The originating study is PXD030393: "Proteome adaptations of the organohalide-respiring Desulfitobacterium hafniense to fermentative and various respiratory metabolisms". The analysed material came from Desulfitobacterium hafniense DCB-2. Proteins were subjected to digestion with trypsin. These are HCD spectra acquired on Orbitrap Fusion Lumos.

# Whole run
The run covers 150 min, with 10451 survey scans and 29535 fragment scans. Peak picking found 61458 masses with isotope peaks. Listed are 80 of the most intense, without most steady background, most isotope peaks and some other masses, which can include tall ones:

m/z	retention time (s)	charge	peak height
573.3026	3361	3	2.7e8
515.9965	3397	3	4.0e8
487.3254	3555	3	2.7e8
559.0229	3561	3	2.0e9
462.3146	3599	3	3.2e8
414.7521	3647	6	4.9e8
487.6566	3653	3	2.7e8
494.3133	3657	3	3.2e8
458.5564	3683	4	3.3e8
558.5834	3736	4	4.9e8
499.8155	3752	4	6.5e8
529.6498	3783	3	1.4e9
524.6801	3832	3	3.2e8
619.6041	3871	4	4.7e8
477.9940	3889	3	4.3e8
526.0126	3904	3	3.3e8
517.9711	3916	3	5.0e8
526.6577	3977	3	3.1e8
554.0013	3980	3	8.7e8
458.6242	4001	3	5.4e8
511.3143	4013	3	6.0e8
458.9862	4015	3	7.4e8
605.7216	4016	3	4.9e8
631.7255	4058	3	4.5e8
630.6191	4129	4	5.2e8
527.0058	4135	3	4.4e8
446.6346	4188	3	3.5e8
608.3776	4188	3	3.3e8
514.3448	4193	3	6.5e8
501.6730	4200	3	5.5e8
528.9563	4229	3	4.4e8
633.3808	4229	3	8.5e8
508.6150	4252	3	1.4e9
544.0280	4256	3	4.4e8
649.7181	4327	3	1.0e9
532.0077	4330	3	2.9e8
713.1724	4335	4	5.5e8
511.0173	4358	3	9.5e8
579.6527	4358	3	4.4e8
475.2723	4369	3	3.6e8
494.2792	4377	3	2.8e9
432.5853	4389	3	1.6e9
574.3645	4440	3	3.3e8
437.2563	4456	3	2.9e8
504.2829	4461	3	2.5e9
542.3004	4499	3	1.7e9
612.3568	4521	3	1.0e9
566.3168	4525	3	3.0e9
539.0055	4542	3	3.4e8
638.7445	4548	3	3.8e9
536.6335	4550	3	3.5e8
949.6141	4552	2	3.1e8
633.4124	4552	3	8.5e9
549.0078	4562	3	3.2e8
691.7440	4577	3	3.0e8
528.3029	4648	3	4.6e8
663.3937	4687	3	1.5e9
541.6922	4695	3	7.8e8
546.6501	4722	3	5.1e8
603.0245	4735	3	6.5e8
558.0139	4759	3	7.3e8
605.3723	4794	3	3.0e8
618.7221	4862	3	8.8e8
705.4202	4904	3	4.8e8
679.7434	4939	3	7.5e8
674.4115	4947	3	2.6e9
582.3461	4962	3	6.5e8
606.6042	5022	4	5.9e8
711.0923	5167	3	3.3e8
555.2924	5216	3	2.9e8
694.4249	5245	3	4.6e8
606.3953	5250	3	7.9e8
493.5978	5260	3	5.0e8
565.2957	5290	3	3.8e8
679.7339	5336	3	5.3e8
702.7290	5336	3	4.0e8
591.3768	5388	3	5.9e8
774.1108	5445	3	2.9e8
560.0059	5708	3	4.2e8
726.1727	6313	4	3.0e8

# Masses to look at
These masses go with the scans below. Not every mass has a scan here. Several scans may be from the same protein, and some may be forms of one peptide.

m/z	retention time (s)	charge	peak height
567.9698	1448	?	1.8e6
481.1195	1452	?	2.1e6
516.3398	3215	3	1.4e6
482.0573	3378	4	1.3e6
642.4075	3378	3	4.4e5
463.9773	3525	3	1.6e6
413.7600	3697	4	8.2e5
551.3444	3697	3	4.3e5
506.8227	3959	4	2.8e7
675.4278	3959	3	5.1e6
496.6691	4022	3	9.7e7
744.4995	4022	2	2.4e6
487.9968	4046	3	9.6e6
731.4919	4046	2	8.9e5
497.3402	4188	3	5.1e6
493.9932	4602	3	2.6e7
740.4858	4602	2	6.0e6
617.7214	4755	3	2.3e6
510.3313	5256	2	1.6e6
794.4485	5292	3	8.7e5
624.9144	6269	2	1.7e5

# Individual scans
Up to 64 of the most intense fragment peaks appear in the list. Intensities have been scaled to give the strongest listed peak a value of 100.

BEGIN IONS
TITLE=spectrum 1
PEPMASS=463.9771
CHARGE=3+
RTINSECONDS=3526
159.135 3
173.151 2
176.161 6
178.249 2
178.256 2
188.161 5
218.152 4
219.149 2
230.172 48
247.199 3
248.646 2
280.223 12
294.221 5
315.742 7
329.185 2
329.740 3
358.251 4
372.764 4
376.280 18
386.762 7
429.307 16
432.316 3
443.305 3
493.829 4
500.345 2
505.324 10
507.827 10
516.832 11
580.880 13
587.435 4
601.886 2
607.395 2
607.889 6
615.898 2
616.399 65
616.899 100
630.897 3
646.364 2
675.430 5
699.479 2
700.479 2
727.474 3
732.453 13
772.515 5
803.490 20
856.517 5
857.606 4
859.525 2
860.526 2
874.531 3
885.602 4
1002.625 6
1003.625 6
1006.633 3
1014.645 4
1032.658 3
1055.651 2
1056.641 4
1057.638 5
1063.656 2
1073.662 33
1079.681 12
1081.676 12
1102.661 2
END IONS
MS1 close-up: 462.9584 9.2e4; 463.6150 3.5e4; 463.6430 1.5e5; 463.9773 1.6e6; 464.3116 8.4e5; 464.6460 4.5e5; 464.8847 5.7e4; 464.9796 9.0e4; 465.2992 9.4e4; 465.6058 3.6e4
Possible identities:
1) (+229.16)-K(+229.16)AGGLEK(+229.16), confident
Source protein: Sporulation protein YtfJ (Dhaf_0908, B8FY84)
Peak annotations: 376.280 = y1 +K(+229.16) | 505.324 = y2 +E | 675.430 = y4 +GL | 732.453 = y5 +G | 803.490 = y6 +A | 587.435 = b1 +(+229.16)-K(+229.16) | 294.221 = b1 2+ | 329.740 = b2 2+ +A | 358.251 = b3 2+ +G | 772.515 = b4 +G | 386.762 = b4 2+ | 885.602 = b5 +L | 443.305 = b5 2+ | 1014.645 = b6 +E | 507.827 = b6 2+ | 857.606 = a5 | 230.172 = whole tag

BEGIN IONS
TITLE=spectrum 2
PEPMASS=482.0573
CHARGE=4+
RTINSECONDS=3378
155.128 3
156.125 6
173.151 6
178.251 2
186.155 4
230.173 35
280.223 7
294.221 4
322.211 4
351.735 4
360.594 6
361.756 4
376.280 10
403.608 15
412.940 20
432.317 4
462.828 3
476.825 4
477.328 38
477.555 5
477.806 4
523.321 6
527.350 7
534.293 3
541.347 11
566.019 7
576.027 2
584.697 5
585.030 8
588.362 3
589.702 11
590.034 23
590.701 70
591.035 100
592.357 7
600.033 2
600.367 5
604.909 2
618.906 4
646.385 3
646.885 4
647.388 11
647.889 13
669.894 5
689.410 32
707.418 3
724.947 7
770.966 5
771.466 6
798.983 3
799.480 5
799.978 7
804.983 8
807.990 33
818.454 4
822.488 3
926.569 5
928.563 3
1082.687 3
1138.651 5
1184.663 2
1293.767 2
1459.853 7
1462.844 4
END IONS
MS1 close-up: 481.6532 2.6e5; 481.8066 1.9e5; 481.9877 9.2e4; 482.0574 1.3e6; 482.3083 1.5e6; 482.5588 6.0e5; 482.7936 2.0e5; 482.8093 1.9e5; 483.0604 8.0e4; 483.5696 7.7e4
Possible identities:
1) (+229.16)-K(+229.16)YK(+229.16)EPDTK(+229.16), confident
Source protein: Uncharacterized protein (Dhaf_4512, B8FWL5)
Peak annotations: 376.280 = y1 +K(+229.16) | 477.328 = y2 +T | 592.357 = y3 +D | 689.410 = y4 +P | 818.454 = y5 +E | 588.362 = y6 2+ +K(+229.16) | 669.894 = y7 2+ +Y | 294.221 = b1 2+ +(+229.16)-K(+229.16) | 618.906 = b4 2+ +YK(+229.16)E | 412.940 = b4 3+ | 724.947 = b6 2+ +PD | 477.555 = p-H2O 4+ | 477.806 = p-NH3 4+ | 230.173 = whole tag

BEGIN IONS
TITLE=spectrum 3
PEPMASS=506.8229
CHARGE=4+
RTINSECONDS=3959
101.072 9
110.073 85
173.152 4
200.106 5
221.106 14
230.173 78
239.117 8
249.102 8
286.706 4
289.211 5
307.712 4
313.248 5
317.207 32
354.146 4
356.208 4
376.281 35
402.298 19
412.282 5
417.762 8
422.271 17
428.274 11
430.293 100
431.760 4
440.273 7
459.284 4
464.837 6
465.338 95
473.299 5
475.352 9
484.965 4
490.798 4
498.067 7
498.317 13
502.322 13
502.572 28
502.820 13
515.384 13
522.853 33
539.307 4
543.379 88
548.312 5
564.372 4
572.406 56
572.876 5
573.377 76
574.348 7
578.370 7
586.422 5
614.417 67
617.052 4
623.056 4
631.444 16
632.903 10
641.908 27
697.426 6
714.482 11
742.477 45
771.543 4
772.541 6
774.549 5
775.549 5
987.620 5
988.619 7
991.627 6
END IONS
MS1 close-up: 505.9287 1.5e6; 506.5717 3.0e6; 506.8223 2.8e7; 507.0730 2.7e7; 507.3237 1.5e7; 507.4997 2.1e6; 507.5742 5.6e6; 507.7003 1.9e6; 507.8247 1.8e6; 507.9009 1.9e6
Possible identities:
1) (+229.16)-SLIAQHTDK(+229.16)PVK(+229.16), confident
Source protein: Beta-lactamase domain protein (Dhaf_0271, B8G0S0)
Peak annotations: 376.281 = y1 +K(+229.16) | 475.352 = y2 +V | 572.406 = y3 +P | 286.706 = y3 2+ | 465.338 = y4 2+ +K(+229.16) | 522.853 = y5 2+ +D | 573.377 = y6 2+ +T | 641.908 = y7 2+ +H | 428.274 = y7 3+ | 317.207 = b1 +(+229.16)-S | 430.293 = b2 +L | 543.379 = b3 +I | 614.417 = b4 +A | 742.477 = b5 +Q | 440.273 = b6 2+ +H | 490.798 = b7 2+ +T | 548.312 = b8 2+ +D | 484.965 = b9 3+ +K(+229.16) | 564.372 = y6-H2O 2+ | 632.903 = y7-H2O 2+ | 697.426 = y8-NH3 2+ | 412.282 = b2-H2O | 431.760 = b6-NH3 2+ | 539.307 = b8-H2O 2+ | 289.211 = a1 | 402.298 = a2 | 515.384 = a3 | 586.422 = a4 | 714.482 = a5 | 502.322 = p-H2O 4+ | 502.572 = p-NH3 4+ | 200.106 = internal-AQ | 221.106 = internal-HT-H2O | 239.117 = internal-HT | 354.146 = internal-HTD | 473.299 = internal-DK(+229.16) | 574.348 = internal-TDK(+229.16) | 101.072 = immonium Q | 110.073 = immonium H | 230.173 = whole tag | 502.820 = p-NH3 4+ iso1

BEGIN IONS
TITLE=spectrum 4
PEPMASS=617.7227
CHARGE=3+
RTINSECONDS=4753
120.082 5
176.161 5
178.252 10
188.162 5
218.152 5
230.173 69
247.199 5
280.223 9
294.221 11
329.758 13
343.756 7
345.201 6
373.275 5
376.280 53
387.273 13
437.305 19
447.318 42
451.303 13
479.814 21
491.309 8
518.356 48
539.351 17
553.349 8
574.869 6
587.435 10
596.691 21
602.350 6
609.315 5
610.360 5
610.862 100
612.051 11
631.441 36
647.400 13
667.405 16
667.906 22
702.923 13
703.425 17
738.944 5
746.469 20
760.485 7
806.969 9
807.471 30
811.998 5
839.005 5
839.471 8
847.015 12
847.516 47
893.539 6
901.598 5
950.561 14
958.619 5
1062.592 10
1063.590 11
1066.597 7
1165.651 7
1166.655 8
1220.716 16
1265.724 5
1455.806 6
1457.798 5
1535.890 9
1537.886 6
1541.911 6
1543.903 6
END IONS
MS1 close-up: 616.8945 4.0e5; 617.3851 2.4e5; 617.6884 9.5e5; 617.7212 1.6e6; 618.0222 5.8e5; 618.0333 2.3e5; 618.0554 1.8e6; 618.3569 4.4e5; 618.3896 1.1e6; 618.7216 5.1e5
Possible identities:
1) (+229.16)-K(+229.16)VSQGFDLAAK(+229.16), confident
Source protein: HI0933 family protein (Dhaf_4030, B8FT24)
Peak annotations: 376.280 = y1 +K(+229.16) | 447.318 = y2 +A | 518.356 = y3 +A | 631.441 = y4 +L | 746.469 = y5 +D | 893.539 = y6 +F | 950.561 = y7 +G | 1165.651 = y9 +SQ | 587.435 = b1 +(+229.16)-K(+229.16) | 294.221 = b1 2+ | 343.756 = b2 2+ +V | 387.273 = b3 2+ +S | 901.598 = b4 +Q | 451.303 = b4 2+ | 958.619 = b5 +G | 479.814 = b5 2+ | 553.349 = b6 2+ +F | 1220.716 = b7 +D | 610.862 = b7 2+ | 667.405 = b8 2+ +L | 702.923 = b9 2+ +A | 602.350 = b7-NH3 2+ | 612.051 = p-NH3 3+ | 120.082 = immonium F | 230.173 = whole tag | 667.906 = b8 2+ iso1 | 703.425 = b9 2+ iso1 | 1166.655 = y9 iso1

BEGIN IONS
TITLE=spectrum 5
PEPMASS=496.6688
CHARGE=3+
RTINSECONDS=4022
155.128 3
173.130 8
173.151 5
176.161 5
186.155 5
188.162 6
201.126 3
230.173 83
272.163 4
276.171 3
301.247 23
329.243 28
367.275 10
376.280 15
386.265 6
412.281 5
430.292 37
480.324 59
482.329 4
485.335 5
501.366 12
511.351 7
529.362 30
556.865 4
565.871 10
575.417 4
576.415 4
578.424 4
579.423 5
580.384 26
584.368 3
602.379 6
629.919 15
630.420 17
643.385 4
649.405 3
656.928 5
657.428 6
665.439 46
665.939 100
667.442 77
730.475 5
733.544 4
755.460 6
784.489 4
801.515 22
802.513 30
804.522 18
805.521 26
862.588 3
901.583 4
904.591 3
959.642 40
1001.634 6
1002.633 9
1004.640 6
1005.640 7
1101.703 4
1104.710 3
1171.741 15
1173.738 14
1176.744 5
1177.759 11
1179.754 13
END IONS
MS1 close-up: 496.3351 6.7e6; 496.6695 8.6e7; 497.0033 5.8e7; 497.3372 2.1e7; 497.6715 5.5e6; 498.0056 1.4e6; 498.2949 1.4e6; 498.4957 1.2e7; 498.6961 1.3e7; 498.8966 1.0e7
Possible identities:
1) (+229.16)-VTVPEK(+229.16)K(+229.16), fairly confident
Source protein: ATP synthase subunit beta (atpD, B8FZ34)
Peak annotations: 376.280 = y1 +K(+229.16) | 733.544 = y2 +K(+229.16) | 367.275 = y2 2+ | 862.588 = y3 +E | 959.642 = y4 +P | 480.324 = y4 2+ | 580.384 = y6 2+ +TV | 329.243 = b1 +(+229.16)-V | 430.292 = b2 +T | 529.362 = b3 +V | 755.460 = b5 +PE | 556.865 = b6 2+ +K(+229.16) | 412.281 = b2-H2O | 511.351 = b3-H2O | 301.247 = a1 | 501.366 = a3 | 584.368 = internal-PEK(+229.16) | 230.173 = whole tag

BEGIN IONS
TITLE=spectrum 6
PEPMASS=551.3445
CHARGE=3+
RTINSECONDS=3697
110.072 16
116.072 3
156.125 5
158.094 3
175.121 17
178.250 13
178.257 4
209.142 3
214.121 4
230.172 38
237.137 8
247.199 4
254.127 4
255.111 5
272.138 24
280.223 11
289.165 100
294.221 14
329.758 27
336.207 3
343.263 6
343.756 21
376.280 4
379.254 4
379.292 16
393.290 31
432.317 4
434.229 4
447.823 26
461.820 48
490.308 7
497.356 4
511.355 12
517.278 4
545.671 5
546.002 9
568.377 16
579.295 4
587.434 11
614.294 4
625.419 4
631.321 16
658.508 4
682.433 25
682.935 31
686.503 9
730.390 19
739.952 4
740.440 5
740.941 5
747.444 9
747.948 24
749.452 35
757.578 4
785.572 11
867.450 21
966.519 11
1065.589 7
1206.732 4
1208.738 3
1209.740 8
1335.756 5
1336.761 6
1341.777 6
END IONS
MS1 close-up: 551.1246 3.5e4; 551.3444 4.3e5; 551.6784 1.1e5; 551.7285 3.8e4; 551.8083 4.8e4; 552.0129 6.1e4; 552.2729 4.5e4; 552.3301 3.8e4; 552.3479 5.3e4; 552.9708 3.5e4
Possible identities:
1) (+229.16)-K(+229.16)VVHVNLDNR, confident
Source protein: Acetolactate synthase (Dhaf_1175, B8G118)
Peak annotations: 175.121 = y1 +R | 289.165 = y2 +N | 517.278 = y4 +LD | 631.321 = y5 +N | 730.390 = y6 +V | 867.450 = y7 +H | 434.229 = y7 2+ | 966.519 = y8 +V | 1065.589 = y9 +V | 587.434 = b1 +(+229.16)-K(+229.16) | 294.221 = b1 2+ | 686.503 = b2 +V | 343.756 = b2 2+ | 785.572 = b3 +V | 393.290 = b3 2+ | 461.820 = b4 2+ +H | 511.355 = b5 2+ +V | 568.377 = b6 2+ +N | 682.433 = b8 2+ +LD | 158.094 = y1-NH3 | 272.138 = y2-NH3 | 614.294 = y5-NH3 | 658.508 = a2 | 757.578 = a3 | 545.671 = p-NH3 3+ | 209.142 = internal-VH-CO | 214.121 = internal-VN | 237.137 = internal-VH | 336.207 = internal-VVH | 110.072 = immonium H | 230.172 = whole tag | 546.002 = p-NH3 3+ iso1 | 682.935 = b8 2+ iso1

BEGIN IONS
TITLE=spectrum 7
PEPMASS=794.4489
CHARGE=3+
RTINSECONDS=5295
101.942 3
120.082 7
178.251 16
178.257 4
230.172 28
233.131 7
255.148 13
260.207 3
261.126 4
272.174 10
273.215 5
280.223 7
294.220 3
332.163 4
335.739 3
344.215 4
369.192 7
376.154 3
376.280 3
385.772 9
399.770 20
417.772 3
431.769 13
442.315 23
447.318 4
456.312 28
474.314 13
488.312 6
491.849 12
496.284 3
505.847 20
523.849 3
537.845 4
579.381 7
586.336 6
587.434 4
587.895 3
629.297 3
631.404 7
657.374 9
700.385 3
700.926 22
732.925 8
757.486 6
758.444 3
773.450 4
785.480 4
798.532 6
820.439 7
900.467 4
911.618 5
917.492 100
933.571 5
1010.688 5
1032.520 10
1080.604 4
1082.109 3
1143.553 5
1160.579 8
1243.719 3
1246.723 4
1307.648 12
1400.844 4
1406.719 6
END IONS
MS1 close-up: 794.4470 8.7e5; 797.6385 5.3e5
Possible identities:
1) (+229.16)-K(+229.16)M(+15.99)QIVFQDPYASLNPR, confident
Source protein: Oligopeptide/dipeptide ABC transporter, ATPase subunit (Dhaf_3017, B8FZX9)
Peak annotations: 272.174 = y2 +PR | 586.336 = y5 +SLN | 657.374 = y6 +A | 820.439 = y7 +Y | 917.492 = y8 +P | 1032.520 = y9 +D | 1160.579 = y10 +Q | 1307.648 = y11 +F | 1406.719 = y12 +V | 587.434 = b1 +(+229.16)-K(+229.16) | 294.220 = b1 2+ | 431.769 = b3 2+ +M(+15.99)Q | 488.312 = b4 2+ +I | 537.845 = b5 2+ +V | 732.925 = b8 2+ +FQD | 255.148 = y2-NH3 | 369.192 = y3-NH3 | 900.467 = y8-NH3 | 1143.553 = y10-NH3 | 798.532 = b3-CH4SO | 911.618 = b4-CH4SO | 1010.688 = b5-CH4SO | 1400.844 = b8-CH4SO | 233.131 = internal-PY-CO | 261.126 = internal-PY | 332.163 = internal-PYA | 376.154 = internal-DPY | 120.082 = immonium F | 230.172 = whole tag

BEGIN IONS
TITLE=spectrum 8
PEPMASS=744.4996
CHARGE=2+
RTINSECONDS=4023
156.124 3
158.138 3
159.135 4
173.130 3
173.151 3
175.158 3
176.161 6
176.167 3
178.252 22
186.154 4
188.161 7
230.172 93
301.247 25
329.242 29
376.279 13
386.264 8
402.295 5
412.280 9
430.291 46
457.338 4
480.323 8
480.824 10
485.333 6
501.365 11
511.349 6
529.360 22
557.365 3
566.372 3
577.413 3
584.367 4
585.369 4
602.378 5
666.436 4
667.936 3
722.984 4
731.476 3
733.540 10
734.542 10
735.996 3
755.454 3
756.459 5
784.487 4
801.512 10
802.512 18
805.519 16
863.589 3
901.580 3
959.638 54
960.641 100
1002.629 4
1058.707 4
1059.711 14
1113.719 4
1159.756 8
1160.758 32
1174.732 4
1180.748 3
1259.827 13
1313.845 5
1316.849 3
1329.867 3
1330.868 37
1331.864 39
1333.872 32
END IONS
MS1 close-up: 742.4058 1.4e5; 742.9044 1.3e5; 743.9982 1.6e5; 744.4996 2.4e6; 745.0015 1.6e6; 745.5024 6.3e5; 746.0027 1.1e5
Same neutral mass as scan 5, at another charge and at about the same time. Shared peaks include that scan's b1, b2, b3, b5, y1, y2, y4 and y4 2+.
Possible identities:
1) (+229.16)-VTVPEK(+229.16)K(+229.16), tentative
Source protein: ATP synthase subunit beta (atpD, B8FZ34), if the peptide is right
Peak annotations: 376.279 = y1 +K(+229.16) | 733.540 = y2 +K(+229.16) | 959.638 = y4 +PE | 480.323 = y4 2+ | 1058.707 = y5 +V | 1159.756 = y6 +T | 329.242 = b1 +(+229.16)-V | 430.291 = b2 +T | 529.360 = b3 +V | 755.454 = b5 +PE | 412.280 = b2-H2O | 511.349 = b3-H2O | 301.247 = a1 | 402.295 = a2 | 501.365 = a3 | 584.367 = internal-PEK(+229.16) | 230.172 = whole tag | 480.824 = y4 2+ iso1

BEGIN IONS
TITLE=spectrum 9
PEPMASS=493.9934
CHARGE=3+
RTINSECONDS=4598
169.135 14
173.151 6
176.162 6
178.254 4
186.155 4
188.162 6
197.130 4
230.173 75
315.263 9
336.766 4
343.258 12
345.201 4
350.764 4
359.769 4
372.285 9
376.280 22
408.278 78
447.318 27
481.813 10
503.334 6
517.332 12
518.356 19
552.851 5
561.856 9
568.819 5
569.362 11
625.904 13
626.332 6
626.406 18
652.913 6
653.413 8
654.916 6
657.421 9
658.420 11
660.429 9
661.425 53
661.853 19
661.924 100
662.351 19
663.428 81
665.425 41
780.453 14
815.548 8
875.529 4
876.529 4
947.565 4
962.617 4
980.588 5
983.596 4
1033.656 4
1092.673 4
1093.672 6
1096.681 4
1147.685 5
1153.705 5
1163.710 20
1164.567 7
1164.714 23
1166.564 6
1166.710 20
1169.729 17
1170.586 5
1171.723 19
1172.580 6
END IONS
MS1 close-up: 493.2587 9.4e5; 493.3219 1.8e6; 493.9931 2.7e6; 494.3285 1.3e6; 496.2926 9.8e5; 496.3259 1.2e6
Possible identities:
1) (+229.16)-LK(+229.16)DFAAK(+229.16), confident
Source protein: Methyl-accepting chemotaxis sensory transducer (Dhaf_1521, B8FP48)
Peak annotations: 376.280 = y1 +K(+229.16) | 447.318 = y2 +A | 518.356 = y3 +A | 665.425 = y4 +F | 780.453 = y5 +D | 569.362 = y6 2+ +K(+229.16) | 343.258 = b1 +(+229.16)-L | 350.764 = b2 2+ +K(+229.16) | 815.548 = b3 +D | 408.278 = b3 2+ | 962.617 = b4 +F | 481.813 = b4 2+ | 1033.656 = b5 +A | 517.332 = b5 2+ | 552.851 = b6 2+ +A | 315.263 = a1 | 230.173 = whole tag

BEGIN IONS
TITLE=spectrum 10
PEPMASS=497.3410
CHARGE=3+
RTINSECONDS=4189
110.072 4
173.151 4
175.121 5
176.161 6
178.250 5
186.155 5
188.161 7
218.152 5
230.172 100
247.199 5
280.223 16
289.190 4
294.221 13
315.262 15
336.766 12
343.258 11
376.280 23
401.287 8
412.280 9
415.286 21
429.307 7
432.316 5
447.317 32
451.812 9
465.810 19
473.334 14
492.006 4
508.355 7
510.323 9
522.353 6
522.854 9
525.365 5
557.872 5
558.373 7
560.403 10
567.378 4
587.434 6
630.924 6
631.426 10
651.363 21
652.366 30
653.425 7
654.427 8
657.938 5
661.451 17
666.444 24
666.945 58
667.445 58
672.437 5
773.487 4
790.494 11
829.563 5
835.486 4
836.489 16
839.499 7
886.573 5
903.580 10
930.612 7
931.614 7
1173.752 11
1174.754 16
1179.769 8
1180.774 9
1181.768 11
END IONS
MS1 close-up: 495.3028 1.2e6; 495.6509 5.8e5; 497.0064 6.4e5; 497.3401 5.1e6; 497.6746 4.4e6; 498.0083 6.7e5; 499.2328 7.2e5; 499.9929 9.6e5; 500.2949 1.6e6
Possible identities:
1) (+229.16)-K(+229.16)IETIAK(+229.16), confident
Source protein: site-specific DNA-methyltransferase (adenine-specific) (Dhaf_0632, B8FV52)
Peak annotations: 376.280 = y1 +K(+229.16) | 447.317 = y2 +A | 560.403 = y3 +I | 661.451 = y4 +T | 790.494 = y5 +E | 903.580 = y6 +I | 587.434 = b1 +(+229.16)-K(+229.16) | 294.221 = b1 2+ | 829.563 = b3 +IE | 415.286 = b3 2+ | 930.612 = b4 +T | 465.810 = b4 2+ | 522.353 = b5 2+ +I | 557.872 = b6 2+ +A | 429.307 = y2-H2O | 230.172 = whole tag | 931.614 = b4 iso1

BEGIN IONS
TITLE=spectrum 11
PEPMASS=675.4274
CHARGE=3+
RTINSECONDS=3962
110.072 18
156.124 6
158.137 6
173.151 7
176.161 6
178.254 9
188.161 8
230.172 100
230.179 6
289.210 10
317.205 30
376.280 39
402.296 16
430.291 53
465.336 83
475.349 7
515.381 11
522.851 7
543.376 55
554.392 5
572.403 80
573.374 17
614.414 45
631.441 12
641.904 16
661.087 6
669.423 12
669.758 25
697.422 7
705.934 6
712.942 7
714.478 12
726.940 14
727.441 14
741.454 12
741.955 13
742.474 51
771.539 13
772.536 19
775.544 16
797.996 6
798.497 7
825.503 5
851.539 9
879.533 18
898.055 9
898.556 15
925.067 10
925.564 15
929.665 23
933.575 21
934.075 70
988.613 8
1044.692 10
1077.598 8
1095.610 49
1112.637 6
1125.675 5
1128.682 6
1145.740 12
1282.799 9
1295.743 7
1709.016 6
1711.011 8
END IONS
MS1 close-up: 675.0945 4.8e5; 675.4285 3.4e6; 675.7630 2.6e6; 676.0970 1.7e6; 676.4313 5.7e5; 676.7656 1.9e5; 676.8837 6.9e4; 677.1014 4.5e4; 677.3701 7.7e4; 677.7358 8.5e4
The same neutral mass as scan 3, in a different charge state and at about the same time. Recurring here: that scan's b5, y1, y2, y3, y4 2+, y5 2+, y6 2+ and y7 2+.
Possible identities:
1) (+229.16)-SLIAQHTDK(+229.16)PVK(+229.16), confident
Source protein: Beta-lactamase domain protein (Dhaf_0271, B8G0S0)
Peak annotations: 376.280 = y1 +K(+229.16) | 475.349 = y2 +V | 572.403 = y3 +P | 929.665 = y4 +K(+229.16) | 465.336 = y4 2+ | 1044.692 = y5 +D | 522.851 = y5 2+ | 1145.740 = y6 +T | 573.374 = y6 2+ | 1282.799 = y7 +H | 641.904 = y7 2+ | 705.934 = y8 2+ +Q | 741.454 = y9 2+ +A | 797.996 = y10 2+ +I | 317.205 = b1 +(+229.16)-S | 430.291 = b2 +L | 543.376 = b3 +I | 614.414 = b4 +A | 742.474 = b5 +Q | 879.533 = b6 +H | 1095.610 = b8 +TD | 726.940 = b9 2+ +K(+229.16) | 554.392 = y3-H2O | 697.422 = y8-NH3 2+ | 1077.598 = b8-H2O | 289.210 = a1 | 402.296 = a2 | 515.381 = a3 | 714.478 = a5 | 851.539 = a6 | 669.423 = p-H2O 3+ | 669.758 = p-NH3 3+ | 110.072 = immonium H | 230.172 = whole tag | 727.441 = b9 2+ iso1 | 741.955 = y9 2+ iso1 | 798.497 = y10 2+ iso1

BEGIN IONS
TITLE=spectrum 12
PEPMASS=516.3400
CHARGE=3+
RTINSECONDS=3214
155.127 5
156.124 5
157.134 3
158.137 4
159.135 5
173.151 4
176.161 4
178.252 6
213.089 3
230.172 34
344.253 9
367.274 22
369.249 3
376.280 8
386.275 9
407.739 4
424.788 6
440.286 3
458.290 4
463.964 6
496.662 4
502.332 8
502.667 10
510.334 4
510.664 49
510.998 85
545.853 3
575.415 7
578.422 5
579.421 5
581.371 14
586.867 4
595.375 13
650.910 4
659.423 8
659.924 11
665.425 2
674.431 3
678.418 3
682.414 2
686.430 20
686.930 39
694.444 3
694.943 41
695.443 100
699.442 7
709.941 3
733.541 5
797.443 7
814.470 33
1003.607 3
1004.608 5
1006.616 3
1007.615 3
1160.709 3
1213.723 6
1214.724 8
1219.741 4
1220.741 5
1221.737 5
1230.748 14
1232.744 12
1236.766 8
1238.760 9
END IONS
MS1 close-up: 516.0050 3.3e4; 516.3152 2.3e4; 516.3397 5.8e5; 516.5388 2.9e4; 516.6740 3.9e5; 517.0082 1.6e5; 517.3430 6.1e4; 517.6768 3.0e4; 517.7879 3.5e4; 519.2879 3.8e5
Possible identities:
1) (+229.16)-RALEDK(+229.16)K(+229.16), fairly confident
Source protein: Phage shock protein A, PspA (Dhaf_3317, B8G2I5)
Peak annotations: 376.280 = y1 +K(+229.16) | 733.541 = y2 +K(+229.16) | 367.274 = y2 2+ | 424.788 = y3 2+ +D | 545.853 = y5 2+ +LE | 581.371 = y6 2+ +A | 386.275 = b1 +(+229.16)-R | 699.442 = b4 +ALE | 814.470 = b5 +D | 407.739 = b5 2+ | 440.286 = b2-NH3 | 682.414 = b4-NH3 | 797.443 = b5-NH3 | 510.334 = p-H2O 3+ | 510.664 = p-NH3 3+ | 230.172 = whole tag | 510.998 = p-NH3 3+ iso1

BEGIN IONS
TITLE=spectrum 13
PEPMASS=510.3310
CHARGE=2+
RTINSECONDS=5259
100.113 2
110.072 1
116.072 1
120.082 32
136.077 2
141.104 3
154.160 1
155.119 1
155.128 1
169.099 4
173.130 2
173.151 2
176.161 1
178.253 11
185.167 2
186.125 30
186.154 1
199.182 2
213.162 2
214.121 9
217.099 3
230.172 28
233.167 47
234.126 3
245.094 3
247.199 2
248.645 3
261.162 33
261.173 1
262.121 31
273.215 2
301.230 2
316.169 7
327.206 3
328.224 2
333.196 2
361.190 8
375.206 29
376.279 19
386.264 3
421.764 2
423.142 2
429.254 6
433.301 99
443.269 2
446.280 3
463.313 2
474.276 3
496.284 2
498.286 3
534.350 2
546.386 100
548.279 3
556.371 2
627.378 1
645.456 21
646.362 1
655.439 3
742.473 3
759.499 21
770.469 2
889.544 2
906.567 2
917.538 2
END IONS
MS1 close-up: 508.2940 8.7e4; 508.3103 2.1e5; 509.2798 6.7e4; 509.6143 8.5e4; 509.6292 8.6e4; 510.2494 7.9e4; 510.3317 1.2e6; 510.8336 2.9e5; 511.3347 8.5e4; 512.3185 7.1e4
Possible identities:
1) IFNVLGK(+229.16), confident
Source protein: ATP synthase subunit beta (atpD, B8FZ34)
Peak annotations: 376.279 = y1 +K(+229.16) | 433.301 = y2 +G | 546.386 = y3 +L | 645.456 = y4 +V | 759.499 = y5 +N | 906.567 = y6 +F | 261.162 = b2 +IF | 375.206 = b3 +N | 474.276 = b4 +V | 742.473 = y5-NH3 | 889.544 = y6-NH3 | 233.167 = a2 | 446.280 = a4 | 185.167 = internal-VL-CO | 186.125 = internal-NV-CO | 213.162 = internal-VL | 214.121 = internal-NV | 234.126 = internal-FN-CO | 262.121 = internal-FN | 327.206 = internal-NVL | 361.190 = internal-FNV | 120.082 = immonium F | 230.172 = whole tag

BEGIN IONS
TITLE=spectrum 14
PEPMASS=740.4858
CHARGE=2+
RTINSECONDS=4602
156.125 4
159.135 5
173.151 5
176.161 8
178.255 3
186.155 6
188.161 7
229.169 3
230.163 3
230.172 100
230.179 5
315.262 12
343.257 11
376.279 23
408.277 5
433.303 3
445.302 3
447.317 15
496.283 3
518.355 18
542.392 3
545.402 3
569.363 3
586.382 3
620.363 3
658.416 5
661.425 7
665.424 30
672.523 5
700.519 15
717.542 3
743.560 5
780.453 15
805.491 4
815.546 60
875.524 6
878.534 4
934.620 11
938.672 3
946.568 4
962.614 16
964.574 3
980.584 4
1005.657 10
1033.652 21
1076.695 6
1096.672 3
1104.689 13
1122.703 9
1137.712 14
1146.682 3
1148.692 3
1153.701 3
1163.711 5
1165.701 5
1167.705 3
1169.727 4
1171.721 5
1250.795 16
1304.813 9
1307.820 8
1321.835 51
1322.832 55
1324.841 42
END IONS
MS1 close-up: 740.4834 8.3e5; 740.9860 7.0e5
Same neutral mass as scan 9, at another charge and at about the same time. Recurring here: scan 9's b4, b5, y1, y2, y3, y4, y5 and y6 2+.
Possible identities:
1) (+229.16)-LK(+229.16)DFAAK(+229.16), confident
Source protein: Methyl-accepting chemotaxis sensory transducer (Dhaf_1521, B8FP48)
Peak annotations: 376.279 = y1 +K(+229.16) | 447.317 = y2 +A | 518.355 = y3 +A | 665.424 = y4 +F | 780.453 = y5 +D | 1137.712 = y6 +K(+229.16) | 569.363 = y6 2+ | 343.257 = b1 +(+229.16)-L | 700.519 = b2 +K(+229.16) | 815.546 = b3 +D | 962.614 = b4 +F | 1033.652 = b5 +A | 1104.689 = b6 +A | 315.262 = a1 | 672.523 = a2 | 934.620 = a4 | 1005.657 = a5 | 1076.695 = a6 | 620.363 = internal-K(+229.16)DF | 230.172 = whole tag

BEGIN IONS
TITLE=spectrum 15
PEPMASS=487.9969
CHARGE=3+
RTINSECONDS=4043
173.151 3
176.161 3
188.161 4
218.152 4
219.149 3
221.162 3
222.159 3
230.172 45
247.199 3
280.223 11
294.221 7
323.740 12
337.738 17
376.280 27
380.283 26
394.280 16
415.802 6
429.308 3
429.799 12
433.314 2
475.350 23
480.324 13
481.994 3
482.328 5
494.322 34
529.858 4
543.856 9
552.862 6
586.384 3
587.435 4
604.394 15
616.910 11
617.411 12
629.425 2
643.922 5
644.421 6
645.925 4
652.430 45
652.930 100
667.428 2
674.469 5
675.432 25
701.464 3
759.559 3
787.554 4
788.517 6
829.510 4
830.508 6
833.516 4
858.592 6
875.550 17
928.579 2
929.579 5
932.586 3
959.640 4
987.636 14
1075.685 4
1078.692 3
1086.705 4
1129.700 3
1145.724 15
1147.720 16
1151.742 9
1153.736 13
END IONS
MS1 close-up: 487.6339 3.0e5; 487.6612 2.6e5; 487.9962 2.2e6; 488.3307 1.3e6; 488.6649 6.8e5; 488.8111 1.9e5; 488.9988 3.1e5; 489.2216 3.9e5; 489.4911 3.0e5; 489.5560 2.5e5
Possible identities:
1) (+229.16)-K(+229.16)SLAEVK(+229.16), fairly confident
Source protein: DegV family protein (Dhaf_2385, B8FTI0)
Peak annotations: 376.280 = y1 +K(+229.16) | 475.350 = y2 +V | 604.394 = y3 +E | 675.432 = y4 +A | 788.517 = y5 +L | 875.550 = y6 +S | 587.435 = b1 +(+229.16)-K(+229.16) | 294.221 = b1 2+ | 674.469 = b2 +S | 337.738 = b2 2+ | 787.554 = b3 +L | 394.280 = b3 2+ | 858.592 = b4 +A | 429.799 = b4 2+ | 987.636 = b5 +E | 494.322 = b5 2+ | 1086.705 = b6 +V | 543.856 = b6 2+ | 586.384 = y3-H2O | 759.559 = a3 | 959.640 = a5 | 481.994 = p-H2O 3+ | 230.172 = whole tag | 482.328 = p-H2O 3+ iso1

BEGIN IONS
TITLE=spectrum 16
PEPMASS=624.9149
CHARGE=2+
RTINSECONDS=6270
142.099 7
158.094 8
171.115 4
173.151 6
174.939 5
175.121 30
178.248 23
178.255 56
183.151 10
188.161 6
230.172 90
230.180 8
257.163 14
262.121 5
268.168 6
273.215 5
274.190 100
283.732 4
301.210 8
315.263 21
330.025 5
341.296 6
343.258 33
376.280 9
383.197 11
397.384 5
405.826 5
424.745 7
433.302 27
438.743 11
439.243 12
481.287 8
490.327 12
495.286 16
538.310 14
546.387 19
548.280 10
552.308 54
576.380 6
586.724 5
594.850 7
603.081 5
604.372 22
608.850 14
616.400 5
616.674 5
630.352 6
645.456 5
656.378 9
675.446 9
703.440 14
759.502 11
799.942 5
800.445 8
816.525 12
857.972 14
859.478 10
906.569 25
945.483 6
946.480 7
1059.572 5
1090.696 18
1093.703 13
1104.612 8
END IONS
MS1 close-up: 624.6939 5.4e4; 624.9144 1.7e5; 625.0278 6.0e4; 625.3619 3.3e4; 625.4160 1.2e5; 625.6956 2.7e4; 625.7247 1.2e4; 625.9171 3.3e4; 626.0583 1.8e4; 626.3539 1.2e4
Against scan 13, this peptide measures about 229.17 Da heavier. The peaks in common include that scan's y1, y2, y3, y4, y5 and y6. Shifted by that mass: scan 13's b2 to 490.327, b3 to 604.372, b4 to 703.440.
Possible identities:
1) (+229.16)-IFNVLGK(+229.16), confident
Source protein: ATP synthase subunit beta (atpD, B8FZ34)
Peak annotations: 376.280 = y1 +K(+229.16) | 433.302 = y2 +G | 546.387 = y3 +L | 645.456 = y4 +V | 759.502 = y5 +N | 906.569 = y6 +F | 343.258 = b1 +(+229.16)-I | 490.327 = b2 +F | 604.372 = b3 +N | 703.440 = b4 +V | 816.525 = b5 +L | 315.263 = a1 | 576.380 = a3 | 675.446 = a4 | 616.400 = p-NH3 2+ | 230.172 = whole tag

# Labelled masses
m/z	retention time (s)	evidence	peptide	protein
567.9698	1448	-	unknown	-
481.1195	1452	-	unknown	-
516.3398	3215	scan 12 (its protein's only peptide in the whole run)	(+229.16)-RALEDK(+229.16)K(+229.16)	Phage shock protein A, PspA (B8G2I5) (rests on one peptide)
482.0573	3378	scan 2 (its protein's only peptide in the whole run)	(+229.16)-K(+229.16)YK(+229.16)EPDTK(+229.16)	Uncharacterized protein (B8FWL5) (rests on one peptide)
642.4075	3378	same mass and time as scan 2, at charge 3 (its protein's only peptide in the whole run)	(+229.16)-K(+229.16)YK(+229.16)EPDTK(+229.16)	Uncharacterized protein (B8FWL5) (rests on one peptide)
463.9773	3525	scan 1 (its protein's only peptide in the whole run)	(+229.16)-K(+229.16)AGGLEK(+229.16)	Sporulation protein YtfJ (B8FY84) (rests on one peptide)
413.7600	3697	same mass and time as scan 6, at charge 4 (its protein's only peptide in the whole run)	(+229.16)-K(+229.16)VVHVNLDNR	Acetolactate synthase (B8G118) (rests on one peptide)
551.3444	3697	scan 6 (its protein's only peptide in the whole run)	(+229.16)-K(+229.16)VVHVNLDNR	Acetolactate synthase (B8G118) (rests on one peptide)
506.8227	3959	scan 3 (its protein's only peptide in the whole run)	(+229.16)-SLIAQHTDK(+229.16)PVK(+229.16)	Beta-lactamase domain protein (B8G0S0) (rests on one peptide)
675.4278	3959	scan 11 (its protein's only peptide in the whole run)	(+229.16)-SLIAQHTDK(+229.16)PVK(+229.16)	Beta-lactamase domain protein (B8G0S0) (rests on one peptide)
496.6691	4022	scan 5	(+229.16)-VTVPEK(+229.16)K(+229.16)	atpD
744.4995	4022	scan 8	(+229.16)-VTVPEK(+229.16)K(+229.16) (uncertain)	atpD, if the peptide is right
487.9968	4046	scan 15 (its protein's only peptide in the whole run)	(+229.16)-K(+229.16)SLAEVK(+229.16)	DegV family protein (B8FTI0) (rests on one peptide)
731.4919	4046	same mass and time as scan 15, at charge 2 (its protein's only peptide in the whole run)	(+229.16)-K(+229.16)SLAEVK(+229.16)	DegV family protein (B8FTI0) (rests on one peptide)
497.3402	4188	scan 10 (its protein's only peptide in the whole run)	(+229.16)-K(+229.16)IETIAK(+229.16)	site-specific DNA-methyltransferase (adenine-specific) (B8FV52) (rests on one peptide)
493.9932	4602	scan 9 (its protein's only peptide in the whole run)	(+229.16)-LK(+229.16)DFAAK(+229.16)	Methyl-accepting chemotaxis sensory transducer (B8FP48) (rests on one peptide)
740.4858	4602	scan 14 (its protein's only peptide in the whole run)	(+229.16)-LK(+229.16)DFAAK(+229.16)	Methyl-accepting chemotaxis sensory transducer (B8FP48) (rests on one peptide)
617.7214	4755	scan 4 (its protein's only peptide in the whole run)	(+229.16)-K(+229.16)VSQGFDLAAK(+229.16)	HI0933 family protein (B8FT24) (rests on one peptide)
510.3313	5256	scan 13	IFNVLGK(+229.16)	atpD
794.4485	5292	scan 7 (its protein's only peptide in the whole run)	(+229.16)-K(+229.16)M(+15.99)QIVFQDPYASLNPR	Oligopeptide/dipeptide ABC transporter, ATPase subunit (B8FZX9) (rests on one peptide)
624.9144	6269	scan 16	(+229.16)-IFNVLGK(+229.16)	atpD

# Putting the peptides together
- Scans 5, 13 and 16: 2 peptides of ATP synthase subunit beta (atpD, B8FZ34). These scans cover residues 32-38 and 90-96 of its 465 residues. Scan 8 may belong here too.